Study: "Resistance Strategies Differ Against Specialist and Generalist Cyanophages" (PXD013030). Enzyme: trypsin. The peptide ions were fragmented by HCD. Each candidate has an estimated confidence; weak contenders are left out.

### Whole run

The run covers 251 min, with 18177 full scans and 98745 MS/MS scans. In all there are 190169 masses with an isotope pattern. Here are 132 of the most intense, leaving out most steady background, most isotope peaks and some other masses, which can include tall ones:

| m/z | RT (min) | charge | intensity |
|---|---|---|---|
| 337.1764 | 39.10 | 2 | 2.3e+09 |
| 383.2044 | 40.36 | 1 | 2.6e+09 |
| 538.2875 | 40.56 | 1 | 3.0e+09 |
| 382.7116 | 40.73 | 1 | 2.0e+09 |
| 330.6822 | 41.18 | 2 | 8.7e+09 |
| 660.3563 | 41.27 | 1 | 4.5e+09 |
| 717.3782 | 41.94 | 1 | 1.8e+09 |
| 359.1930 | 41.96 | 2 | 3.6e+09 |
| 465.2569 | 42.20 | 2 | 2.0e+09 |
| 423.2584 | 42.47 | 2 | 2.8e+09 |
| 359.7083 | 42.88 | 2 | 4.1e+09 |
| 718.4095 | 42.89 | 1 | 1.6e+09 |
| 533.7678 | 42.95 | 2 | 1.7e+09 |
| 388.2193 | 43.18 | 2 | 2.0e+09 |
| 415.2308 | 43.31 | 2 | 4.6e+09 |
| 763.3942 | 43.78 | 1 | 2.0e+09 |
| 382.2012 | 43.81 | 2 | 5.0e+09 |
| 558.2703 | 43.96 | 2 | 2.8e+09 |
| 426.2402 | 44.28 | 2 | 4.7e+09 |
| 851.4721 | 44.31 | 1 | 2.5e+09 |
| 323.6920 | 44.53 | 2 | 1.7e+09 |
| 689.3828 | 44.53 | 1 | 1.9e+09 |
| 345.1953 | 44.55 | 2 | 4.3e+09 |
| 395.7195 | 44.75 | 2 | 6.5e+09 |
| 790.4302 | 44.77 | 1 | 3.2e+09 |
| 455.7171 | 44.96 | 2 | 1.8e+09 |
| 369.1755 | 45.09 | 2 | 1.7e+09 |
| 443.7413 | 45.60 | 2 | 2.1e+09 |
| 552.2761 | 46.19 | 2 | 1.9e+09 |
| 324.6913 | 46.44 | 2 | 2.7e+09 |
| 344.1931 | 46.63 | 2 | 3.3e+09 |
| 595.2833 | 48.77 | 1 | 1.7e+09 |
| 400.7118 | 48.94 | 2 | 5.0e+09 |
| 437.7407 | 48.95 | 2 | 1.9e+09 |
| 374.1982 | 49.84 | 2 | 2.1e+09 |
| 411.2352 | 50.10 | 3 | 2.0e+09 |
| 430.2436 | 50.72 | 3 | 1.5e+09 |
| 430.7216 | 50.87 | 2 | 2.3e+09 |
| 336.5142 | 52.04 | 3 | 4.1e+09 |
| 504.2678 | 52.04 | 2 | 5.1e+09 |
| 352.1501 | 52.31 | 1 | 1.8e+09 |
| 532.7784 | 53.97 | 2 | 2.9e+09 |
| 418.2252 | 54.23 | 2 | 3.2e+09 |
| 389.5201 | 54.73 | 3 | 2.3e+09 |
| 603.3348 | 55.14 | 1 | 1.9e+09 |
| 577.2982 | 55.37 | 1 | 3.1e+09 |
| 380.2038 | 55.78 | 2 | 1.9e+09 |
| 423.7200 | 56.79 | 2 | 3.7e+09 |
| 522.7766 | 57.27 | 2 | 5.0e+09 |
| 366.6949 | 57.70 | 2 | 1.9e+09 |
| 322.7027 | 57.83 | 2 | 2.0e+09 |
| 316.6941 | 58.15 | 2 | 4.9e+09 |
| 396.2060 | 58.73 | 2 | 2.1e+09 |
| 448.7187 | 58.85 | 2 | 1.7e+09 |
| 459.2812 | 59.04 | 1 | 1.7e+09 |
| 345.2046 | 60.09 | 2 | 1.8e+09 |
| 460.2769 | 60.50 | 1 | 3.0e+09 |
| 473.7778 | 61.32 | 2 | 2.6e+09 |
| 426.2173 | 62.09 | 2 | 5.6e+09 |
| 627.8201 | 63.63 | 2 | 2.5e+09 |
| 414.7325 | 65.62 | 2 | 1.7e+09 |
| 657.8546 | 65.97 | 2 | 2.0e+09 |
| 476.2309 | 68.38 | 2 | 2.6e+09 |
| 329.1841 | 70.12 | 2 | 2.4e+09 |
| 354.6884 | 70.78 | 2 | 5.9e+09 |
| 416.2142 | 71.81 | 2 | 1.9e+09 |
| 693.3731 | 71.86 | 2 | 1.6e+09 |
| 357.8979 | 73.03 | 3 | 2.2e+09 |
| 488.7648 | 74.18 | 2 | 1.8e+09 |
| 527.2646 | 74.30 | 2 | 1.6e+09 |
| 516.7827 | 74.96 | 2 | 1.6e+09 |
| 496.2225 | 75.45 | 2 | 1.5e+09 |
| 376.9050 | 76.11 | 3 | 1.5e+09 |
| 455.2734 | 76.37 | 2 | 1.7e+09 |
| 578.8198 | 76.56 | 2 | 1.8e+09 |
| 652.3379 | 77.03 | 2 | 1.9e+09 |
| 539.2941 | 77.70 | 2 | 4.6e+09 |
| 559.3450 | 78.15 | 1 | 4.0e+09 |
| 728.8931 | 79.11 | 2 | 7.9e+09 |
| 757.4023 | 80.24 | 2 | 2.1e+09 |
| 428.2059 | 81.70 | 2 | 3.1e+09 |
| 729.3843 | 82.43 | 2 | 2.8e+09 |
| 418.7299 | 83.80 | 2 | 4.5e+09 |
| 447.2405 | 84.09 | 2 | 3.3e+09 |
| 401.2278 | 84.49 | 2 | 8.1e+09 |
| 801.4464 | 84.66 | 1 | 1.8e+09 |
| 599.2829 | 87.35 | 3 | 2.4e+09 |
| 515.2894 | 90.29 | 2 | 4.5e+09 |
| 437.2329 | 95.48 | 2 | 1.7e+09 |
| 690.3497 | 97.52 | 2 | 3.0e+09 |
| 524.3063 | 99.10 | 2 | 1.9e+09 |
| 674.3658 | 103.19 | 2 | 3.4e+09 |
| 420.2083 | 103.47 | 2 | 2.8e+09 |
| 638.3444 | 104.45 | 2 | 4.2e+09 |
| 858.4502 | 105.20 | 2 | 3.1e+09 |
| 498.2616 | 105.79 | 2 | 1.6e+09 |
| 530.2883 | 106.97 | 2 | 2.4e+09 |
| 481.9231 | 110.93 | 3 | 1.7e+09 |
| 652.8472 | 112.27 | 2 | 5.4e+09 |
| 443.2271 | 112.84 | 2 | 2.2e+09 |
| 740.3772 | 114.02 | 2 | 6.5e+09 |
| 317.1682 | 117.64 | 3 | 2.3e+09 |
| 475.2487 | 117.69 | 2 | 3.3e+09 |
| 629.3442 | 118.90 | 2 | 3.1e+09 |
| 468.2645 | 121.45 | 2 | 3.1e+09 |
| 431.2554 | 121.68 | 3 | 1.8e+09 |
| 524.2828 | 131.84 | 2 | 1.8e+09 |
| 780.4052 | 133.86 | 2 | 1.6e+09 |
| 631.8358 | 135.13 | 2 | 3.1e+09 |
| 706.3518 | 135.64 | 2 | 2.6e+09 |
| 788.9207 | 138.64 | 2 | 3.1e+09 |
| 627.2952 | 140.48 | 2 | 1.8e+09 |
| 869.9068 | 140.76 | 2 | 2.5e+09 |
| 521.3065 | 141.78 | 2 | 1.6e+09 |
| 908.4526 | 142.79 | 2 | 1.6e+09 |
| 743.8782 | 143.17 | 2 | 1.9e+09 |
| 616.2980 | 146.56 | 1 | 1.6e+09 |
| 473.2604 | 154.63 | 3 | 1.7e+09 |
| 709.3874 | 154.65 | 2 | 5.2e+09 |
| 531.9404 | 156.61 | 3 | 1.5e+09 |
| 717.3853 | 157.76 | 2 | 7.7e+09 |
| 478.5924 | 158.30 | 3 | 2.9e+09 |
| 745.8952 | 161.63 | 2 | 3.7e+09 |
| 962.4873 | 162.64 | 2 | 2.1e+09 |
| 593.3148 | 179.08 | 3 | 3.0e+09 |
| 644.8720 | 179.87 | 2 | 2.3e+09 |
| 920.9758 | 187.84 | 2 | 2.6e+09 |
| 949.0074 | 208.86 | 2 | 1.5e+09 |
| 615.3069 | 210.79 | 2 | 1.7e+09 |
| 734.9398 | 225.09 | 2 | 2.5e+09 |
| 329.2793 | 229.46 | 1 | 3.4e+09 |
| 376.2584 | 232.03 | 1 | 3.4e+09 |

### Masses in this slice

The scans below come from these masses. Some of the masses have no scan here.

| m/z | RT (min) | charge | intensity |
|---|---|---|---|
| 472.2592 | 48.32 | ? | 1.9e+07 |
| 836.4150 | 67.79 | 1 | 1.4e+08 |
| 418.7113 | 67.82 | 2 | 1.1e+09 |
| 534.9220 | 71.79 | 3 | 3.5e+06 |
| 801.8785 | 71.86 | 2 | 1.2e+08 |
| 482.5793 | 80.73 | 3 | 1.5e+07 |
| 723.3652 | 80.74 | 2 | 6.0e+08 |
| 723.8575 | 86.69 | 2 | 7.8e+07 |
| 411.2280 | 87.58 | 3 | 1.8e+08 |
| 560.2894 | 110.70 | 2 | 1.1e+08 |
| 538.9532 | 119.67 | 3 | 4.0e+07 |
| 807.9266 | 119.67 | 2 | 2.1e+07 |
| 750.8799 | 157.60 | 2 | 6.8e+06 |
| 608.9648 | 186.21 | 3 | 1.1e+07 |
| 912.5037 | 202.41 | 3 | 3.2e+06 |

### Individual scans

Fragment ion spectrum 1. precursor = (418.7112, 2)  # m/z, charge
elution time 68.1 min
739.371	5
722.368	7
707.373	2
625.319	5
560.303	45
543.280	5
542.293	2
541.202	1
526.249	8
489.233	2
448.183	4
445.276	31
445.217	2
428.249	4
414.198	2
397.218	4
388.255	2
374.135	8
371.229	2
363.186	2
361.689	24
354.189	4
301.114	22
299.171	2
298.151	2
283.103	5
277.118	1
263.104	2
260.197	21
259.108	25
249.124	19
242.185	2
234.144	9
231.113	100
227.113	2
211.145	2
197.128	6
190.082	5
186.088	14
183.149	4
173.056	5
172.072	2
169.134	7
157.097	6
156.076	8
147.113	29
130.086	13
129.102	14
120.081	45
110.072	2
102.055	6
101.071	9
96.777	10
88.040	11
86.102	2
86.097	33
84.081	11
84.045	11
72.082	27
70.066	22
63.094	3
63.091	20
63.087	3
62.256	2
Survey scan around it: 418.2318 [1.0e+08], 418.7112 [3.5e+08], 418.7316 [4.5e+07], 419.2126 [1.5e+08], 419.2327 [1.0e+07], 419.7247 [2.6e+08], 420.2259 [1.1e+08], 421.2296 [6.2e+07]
Proposed sequence: EFDGQIK (99%)
Peak labels: immonium E-H2O at 84.045 | immonium K-NH3 at 84.081 | immonium L/I at 86.097 | immonium D at 88.040 | immonium Q at 101.071 | a1 at 102.055 | immonium F at 120.081 | y1-H2O at 129.102 | y1-NH3 at 130.086 | y1 at 147.113 | int. DG at 173.056 | int. GQ at 186.088 | y2-H2O at 242.185 | a2 at 249.124 | b2-H2O at 259.108 | y2 at 260.197 | int. FD at 263.104 | b2 at 277.118 | int. GQI at 299.171 | int. DGQ at 301.114 | y6++ at 354.189 | y3-NH3 at 371.229 | b3-H2O at 374.135 | y3 at 388.255 | int. DGQI at 414.198 | y4-NH3 at 428.249 | y4 at 445.276 | int. FDGQ at 448.183 | y5-H2O at 542.293 | y5-NH3 at 543.280 | y5 at 560.303 | y6 at 707.373

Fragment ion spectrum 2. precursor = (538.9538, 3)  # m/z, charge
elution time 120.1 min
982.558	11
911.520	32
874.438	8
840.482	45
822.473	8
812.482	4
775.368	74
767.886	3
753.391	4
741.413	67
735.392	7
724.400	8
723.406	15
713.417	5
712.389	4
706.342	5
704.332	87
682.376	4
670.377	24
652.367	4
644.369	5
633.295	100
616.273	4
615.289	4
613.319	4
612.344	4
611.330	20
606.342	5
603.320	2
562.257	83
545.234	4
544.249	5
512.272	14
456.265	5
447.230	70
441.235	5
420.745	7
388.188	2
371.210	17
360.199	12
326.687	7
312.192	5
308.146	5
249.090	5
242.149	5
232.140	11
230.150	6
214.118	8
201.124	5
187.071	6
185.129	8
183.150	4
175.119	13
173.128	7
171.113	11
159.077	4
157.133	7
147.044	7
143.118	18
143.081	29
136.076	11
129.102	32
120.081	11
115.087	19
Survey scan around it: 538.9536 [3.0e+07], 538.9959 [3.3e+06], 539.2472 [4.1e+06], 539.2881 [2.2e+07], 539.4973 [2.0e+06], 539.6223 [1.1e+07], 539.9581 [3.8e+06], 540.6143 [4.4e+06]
Proposed sequence: KTPLTEAVAAADSQGR (99%)
Peak labels: int. AA-CO at 115.087 | int. AA at 143.081 | int. AV-CO at 143.118 | int. AD-CO at 159.077 | int. AV at 171.113 | y1 at 175.119 | int. AD at 187.071 | int. AAA at 214.118 | b2 at 230.150 | y2 at 232.140 | int. AVA at 242.149 | y6-H2O++ at 308.146 | int. TPL at 312.192 | b6-H2O++ at 326.687 | y3 at 360.199 | b7++ at 371.210 | y8++ at 388.188 | b8++ at 420.745 | int. PLTE at 441.235 | y4 at 447.230 | b9++ at 456.265 | int. PLTEA at 512.272 | y5-H2O at 544.249 | y5-NH3 at 545.234 | y5 at 562.257 | y6-H2O at 615.289 | y6-NH3 at 616.273 | y6 at 633.295 | b6-H2O at 652.367 | b6 at 670.377 | y7 at 704.332 | a7 at 713.417 | b7-H2O at 723.406 | b7 at 741.413 | y8 at 775.368 | a8 at 812.482 | b8-H2O at 822.473 | b8 at 840.482 | y9 at 874.438 | b9 at 911.520 | b10 at 982.558

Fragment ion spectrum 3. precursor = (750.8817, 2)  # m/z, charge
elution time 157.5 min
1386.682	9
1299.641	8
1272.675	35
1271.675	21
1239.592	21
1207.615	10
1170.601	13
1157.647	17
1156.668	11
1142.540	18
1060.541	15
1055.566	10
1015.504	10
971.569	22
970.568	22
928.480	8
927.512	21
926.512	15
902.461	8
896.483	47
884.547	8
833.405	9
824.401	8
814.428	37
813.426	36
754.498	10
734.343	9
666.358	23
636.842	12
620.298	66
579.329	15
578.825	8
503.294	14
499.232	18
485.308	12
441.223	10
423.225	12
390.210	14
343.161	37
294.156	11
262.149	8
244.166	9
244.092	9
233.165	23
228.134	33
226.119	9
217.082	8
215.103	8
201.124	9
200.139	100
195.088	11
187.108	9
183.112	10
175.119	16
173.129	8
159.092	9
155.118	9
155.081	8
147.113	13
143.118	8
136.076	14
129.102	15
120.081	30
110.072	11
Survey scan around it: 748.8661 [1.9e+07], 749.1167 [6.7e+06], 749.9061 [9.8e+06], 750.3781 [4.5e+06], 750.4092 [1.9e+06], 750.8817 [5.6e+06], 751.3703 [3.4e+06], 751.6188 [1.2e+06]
Proposed sequence: HGVFPLGEEFNVR (90%)
Peak labels: immonium H at 110.072 | immonium F at 120.081 | y1 at 175.119 | b2 at 195.088 | b3 at 294.156 | b4 at 441.223 | y9 at 1060.541 | y10 at 1207.615

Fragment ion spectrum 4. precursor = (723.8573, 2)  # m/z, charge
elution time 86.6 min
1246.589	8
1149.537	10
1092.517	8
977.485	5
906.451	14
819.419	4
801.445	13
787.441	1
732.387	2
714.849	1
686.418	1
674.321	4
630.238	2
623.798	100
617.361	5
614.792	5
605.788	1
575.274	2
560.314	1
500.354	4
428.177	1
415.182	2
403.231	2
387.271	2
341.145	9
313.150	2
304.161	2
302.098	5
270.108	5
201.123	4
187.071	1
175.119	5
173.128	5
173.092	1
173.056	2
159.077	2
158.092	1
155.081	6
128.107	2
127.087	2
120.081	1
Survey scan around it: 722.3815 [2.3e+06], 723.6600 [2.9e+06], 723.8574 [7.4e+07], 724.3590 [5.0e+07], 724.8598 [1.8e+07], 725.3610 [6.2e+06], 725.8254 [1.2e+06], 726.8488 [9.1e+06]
Proposed sequence: VTPGN[+0.9840]ASSDTIVER (99%)
Peak labels: int. PG-CO at 127.087 | int. PG at 155.081 | y1-NH3 at 158.092 | int. AS at 159.077 | int. GN[+0.9840] at 173.056 | a2 at 173.128 | y1 at 175.119 | int. N[+0.9840]A at 187.071 | b2 at 201.123 | int. PGN[+0.9840] at 270.108 | y2 at 304.161 | int. PGN[+0.9840]A at 341.145 | y3 at 403.231 | int. PGN[+0.9840]AS at 428.177 | y11++ at 575.274 | y12-H2O++ at 614.792 | y5 at 617.361 | y12++ at 623.798 | y13++ at 674.321 | p-H2O++ at 714.849 | y6 at 732.387 | y7 at 819.419 | y8 at 906.451 | y9 at 977.485 | y10 at 1092.517 | y11 at 1149.537 | y12 at 1246.589

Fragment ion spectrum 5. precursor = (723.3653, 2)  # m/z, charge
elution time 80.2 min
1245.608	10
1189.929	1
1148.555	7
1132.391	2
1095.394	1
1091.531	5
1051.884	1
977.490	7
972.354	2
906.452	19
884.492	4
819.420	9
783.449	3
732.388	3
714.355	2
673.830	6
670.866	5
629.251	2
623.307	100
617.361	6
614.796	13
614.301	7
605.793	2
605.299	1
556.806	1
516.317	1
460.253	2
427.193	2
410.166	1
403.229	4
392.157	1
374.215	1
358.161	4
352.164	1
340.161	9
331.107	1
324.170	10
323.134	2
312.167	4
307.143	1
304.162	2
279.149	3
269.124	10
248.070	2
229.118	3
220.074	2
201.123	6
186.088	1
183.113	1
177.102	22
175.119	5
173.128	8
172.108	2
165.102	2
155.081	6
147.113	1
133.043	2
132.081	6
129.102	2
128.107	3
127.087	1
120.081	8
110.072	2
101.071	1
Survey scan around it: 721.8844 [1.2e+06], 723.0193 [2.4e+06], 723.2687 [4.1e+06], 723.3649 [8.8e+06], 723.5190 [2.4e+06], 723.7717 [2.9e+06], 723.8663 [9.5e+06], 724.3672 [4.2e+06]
Compared with scan 4, the neutral mass is about 0.98 Da lighter. The peaks in common include scan 4's y1, y2, y3, y5, y6, y7, y8 and y9. Shifted by that mass, divided by the ion's charge: scan 4's y10 to 1091.531, y11 to 1148.555, y12 to 1245.608, y12++ to 623.307, y13++ to 673.830.
Proposed sequence: VTPGNASSDTIVER (99%)
Peak labels: int. PG-CO at 127.087 | int. PG at 155.081 | a2 at 173.128 | y1 at 175.119 | b2-H2O at 183.113 | int. NA at 186.088 | b2 at 201.123 | int. VE at 229.118 | int. PGN at 269.124 | y2 at 304.162 | int. PGNA at 340.161 | y3 at 403.229 | int. PGNAS at 427.193 | y4 at 516.317 | y12-H2O++ at 614.301 | y12-NH3++ at 614.796 | y5 at 617.361 | y12++ at 623.307 | y13++ at 673.830 | y6 at 732.388 | y7 at 819.420 | y8 at 906.452 | y9 at 977.490 | y10 at 1091.531 | y11 at 1148.555 | y12 at 1245.608

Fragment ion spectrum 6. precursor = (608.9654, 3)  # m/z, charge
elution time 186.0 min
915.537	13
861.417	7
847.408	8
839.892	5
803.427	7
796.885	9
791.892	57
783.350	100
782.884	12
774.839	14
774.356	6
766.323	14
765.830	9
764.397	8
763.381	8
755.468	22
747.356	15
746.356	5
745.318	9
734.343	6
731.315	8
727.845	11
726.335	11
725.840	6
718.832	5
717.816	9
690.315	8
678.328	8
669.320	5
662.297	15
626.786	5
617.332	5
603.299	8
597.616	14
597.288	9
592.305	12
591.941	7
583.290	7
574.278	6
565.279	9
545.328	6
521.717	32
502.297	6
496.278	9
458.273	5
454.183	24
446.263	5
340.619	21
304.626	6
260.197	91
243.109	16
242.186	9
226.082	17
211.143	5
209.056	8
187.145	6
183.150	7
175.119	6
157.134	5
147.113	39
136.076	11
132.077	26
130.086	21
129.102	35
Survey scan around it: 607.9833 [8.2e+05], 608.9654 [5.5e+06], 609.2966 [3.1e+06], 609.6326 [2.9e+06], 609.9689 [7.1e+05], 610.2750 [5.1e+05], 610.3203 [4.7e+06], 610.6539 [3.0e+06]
Proposed sequence: no confident match

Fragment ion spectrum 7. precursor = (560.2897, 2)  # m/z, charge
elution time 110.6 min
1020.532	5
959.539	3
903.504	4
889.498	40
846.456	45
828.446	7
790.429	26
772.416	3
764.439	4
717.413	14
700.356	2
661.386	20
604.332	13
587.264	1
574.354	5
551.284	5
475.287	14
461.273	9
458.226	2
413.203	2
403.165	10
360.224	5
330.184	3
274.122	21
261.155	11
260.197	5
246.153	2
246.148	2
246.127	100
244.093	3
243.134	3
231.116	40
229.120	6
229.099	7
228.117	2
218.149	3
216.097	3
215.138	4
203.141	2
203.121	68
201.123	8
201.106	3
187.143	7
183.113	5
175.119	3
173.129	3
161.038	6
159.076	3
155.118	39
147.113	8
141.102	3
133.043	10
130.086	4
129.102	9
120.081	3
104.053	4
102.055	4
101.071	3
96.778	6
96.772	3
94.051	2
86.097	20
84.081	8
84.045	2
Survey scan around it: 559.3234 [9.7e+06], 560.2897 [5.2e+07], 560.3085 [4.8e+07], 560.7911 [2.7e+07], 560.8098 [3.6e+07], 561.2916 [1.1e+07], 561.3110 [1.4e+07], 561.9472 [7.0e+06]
Proposed sequence: C[+57.0215]IELESQLK (99%)
Peak labels: immonium E-H2O at 84.045 | immonium K-NH3 at 84.081 | immonium L/I at 86.097 | immonium Q at 101.071 | immonium E at 102.055 | y1-H2O at 129.102 | y1-NH3 at 130.086 | a1 at 133.043 | y1 at 147.113 | int. IE-CO at 215.138 | int. SQ at 216.097 | int. IE at 243.134 | a2 at 246.127 | y2 at 260.197 | b2 at 274.122 | b3 at 403.165 | int. LESQ at 458.226 | y4 at 475.287 | p-H2O++ at 551.284 | y5 at 604.332 | y6 at 717.413 | y7-H2O at 828.446 | y7 at 846.456 | y8 at 959.539
Likely also present: VMVESITVGGK (2+), giving b2 at 231.116 | y3 at 261.155 | b3 at 330.184 | y4 at 360.224 | y5 at 461.273 | y6 at 574.354 | y7 at 661.386 | y8 at 790.429 | y9 at 889.498

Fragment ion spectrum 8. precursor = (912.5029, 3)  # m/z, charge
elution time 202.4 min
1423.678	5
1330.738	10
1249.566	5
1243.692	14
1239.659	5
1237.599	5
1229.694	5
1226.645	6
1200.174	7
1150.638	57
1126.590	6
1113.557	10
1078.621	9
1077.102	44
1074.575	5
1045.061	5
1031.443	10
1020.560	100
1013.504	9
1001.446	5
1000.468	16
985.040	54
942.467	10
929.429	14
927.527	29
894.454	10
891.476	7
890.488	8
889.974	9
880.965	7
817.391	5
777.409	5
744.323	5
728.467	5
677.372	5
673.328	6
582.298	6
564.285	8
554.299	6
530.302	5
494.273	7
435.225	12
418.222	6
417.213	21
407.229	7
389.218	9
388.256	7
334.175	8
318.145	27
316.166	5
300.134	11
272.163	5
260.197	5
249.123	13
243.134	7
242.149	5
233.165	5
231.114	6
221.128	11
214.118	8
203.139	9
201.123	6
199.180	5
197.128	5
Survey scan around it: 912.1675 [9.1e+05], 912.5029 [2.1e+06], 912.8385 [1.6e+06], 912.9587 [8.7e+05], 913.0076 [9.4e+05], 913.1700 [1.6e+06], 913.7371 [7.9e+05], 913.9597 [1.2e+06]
Proposed sequence: FTSVFIAN[+0.9840]GASGLRPITSADQLVQLK with an M+1 precursor (90%)
Peak labels: a2 at 221.128 | b2-H2O at 231.114 | int. QL at 242.149 | b2 at 249.123 | y2 at 260.197 | int. SVF-H2O at 316.166 | b3-H2O at 318.145 | int. SVF at 334.175 | y3 at 388.256 | a4 at 407.229 | b4-H2O at 417.213 | b4 at 435.225 | a5 at 554.299 | b5-H2O at 564.285 | b5 at 582.298 | b6-H2O at 677.372 | y6 at 728.467 | y18++ at 927.527 | y19++ at 985.040 | y20++ at 1020.560 | y21++ at 1077.102 | y22++ at 1150.638 | y23++ at 1200.174 | y24++ at 1243.692

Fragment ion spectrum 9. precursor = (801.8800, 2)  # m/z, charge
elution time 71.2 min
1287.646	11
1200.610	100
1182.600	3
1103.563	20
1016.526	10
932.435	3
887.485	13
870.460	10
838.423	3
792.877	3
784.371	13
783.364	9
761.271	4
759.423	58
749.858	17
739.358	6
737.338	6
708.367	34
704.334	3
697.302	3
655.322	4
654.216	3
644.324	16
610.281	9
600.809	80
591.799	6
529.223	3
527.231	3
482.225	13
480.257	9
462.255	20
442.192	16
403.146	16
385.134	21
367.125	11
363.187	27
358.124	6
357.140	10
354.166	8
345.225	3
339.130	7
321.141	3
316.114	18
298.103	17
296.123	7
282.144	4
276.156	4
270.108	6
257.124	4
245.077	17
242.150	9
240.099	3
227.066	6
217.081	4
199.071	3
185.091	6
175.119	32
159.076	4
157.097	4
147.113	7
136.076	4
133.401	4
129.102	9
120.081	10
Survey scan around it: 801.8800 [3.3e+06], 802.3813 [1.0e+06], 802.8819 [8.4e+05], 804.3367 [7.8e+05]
Proposed sequence: EDASPSEQPTVVSEK (99%)
Peak labels: y1-H2O at 129.102 | y1 at 147.113 | int. SP-CO at 157.097 | int. AS at 159.076 | int. SP at 185.091 | a2 at 217.081 | b2-H2O at 227.066 | b2 at 245.077 | y2 at 276.156 | b3-H2O at 298.103 | b3 at 316.114 | y3 at 363.187 | b4-H2O at 385.134 | b4 at 403.146 | int. PSEQ at 442.192 | y4 at 462.255 | y11-H2O++ at 591.799 | y11++ at 600.809 | y12++ at 644.324 | y7 at 759.423 | p-H2O++ at 792.877 | y8-NH3 at 870.460 | y8 at 887.485 | y9 at 1016.526 | y10 at 1103.563 | y11-H2O at 1182.600 | y11 at 1200.610 | y12 at 1287.646

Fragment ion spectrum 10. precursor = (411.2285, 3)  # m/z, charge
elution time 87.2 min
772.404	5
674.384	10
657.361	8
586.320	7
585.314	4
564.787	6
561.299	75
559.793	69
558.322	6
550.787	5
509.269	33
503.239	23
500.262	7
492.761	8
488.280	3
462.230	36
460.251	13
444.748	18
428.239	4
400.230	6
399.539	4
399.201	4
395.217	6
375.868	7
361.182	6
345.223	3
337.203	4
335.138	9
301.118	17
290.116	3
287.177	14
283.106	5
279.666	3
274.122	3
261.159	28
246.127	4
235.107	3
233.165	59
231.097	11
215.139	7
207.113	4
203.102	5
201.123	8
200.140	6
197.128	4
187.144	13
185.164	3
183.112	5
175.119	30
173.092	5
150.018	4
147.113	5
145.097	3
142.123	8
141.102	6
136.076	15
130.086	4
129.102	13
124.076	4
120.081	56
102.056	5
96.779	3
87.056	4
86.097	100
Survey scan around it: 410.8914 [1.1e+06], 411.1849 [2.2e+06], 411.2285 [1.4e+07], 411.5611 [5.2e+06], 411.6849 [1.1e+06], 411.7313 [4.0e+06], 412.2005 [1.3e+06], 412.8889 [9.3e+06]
Proposed sequence: ITEVTDELRR (90%)
Peak labels: immonium L/I at 86.097 | immonium E at 102.056 | y1 at 175.119 | a2 at 187.144 | b2-H2O at 197.128 | b2 at 215.139 | y4++ at 287.177 | y6++ at 395.217 | y7++ at 444.748 | y8-H2O++ at 500.262 | y8++ at 509.269 | y9-H2O++ at 550.787 | y9++ at 559.793

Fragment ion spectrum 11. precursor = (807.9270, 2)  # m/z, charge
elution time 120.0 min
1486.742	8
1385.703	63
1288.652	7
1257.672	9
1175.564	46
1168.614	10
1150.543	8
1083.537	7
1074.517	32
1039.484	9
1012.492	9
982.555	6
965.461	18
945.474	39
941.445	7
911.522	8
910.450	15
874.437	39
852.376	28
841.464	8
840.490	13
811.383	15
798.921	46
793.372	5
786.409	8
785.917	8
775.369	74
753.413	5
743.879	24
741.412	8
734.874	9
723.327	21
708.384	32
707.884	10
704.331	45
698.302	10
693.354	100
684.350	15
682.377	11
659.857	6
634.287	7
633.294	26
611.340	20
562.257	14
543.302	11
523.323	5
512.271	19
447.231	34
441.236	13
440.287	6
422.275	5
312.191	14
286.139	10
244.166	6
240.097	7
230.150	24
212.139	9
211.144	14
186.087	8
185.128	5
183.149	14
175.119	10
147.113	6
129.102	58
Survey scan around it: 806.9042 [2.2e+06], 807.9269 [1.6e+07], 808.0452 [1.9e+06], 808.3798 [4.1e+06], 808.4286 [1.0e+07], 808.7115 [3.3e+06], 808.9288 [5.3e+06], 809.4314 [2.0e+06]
The same neutral mass as scan 2, at another charge and at about the same time. Shared peaks include scan 2's b10, y1, y4, y5, y6, y7, y8 and y9.
Proposed sequence: KTPLTEAVAAADSQGR (99%)
Peak labels: y1 at 175.119 | int. PL-CO at 183.149 | int. QG at 186.087 | int. PL at 211.144 | b2-H2O at 212.139 | b2 at 230.150 | int. TPL at 312.191 | b4-H2O at 422.275 | b4 at 440.287 | int. PLTE at 441.236 | y4 at 447.231 | int. PLTEA at 512.271 | b5-H2O at 523.323 | y5 at 562.257 | int. PLTEAV at 611.340 | y6 at 633.294 | y14-H2O++ at 684.350 | y14++ at 693.354 | y7 at 704.331 | y15-H2O++ at 734.874 | b7 at 741.412 | y15++ at 743.879 | y8 at 775.369 | p-H2O++ at 798.921 | y9 at 874.437 | b9 at 911.522 | y10 at 945.474 | b10 at 982.555 | y11 at 1074.517 | b12 at 1168.614 | y12 at 1175.564 | y13 at 1288.652 | y14 at 1385.703 | y15 at 1486.742

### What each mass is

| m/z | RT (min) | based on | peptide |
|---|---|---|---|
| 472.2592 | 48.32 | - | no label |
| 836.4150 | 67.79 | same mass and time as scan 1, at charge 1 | EFDGQIK |
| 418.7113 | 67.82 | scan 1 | EFDGQIK |
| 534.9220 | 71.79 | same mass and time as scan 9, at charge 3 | EDASPSEQPTVVSEK |
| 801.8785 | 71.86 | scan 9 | EDASPSEQPTVVSEK |
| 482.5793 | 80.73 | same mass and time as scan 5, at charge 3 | VTPGNASSDTIVER |
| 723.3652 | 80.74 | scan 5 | VTPGNASSDTIVER |
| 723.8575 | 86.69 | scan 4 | VTPGN[+0.9840]ASSDTIVER |
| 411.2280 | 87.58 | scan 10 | ITEVTDELRR |
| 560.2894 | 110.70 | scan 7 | C[+57.0215]IELESQLK |
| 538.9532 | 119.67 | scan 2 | KTPLTEAVAAADSQGR |
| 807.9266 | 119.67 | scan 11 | KTPLTEAVAAADSQGR |
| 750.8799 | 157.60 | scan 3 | HGVFPLGEEFNVR |
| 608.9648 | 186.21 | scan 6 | no label |
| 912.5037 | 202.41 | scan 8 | FTSVFIAN[+0.9840]GASGLRPITSADQLVQLK with an M+1 precursor |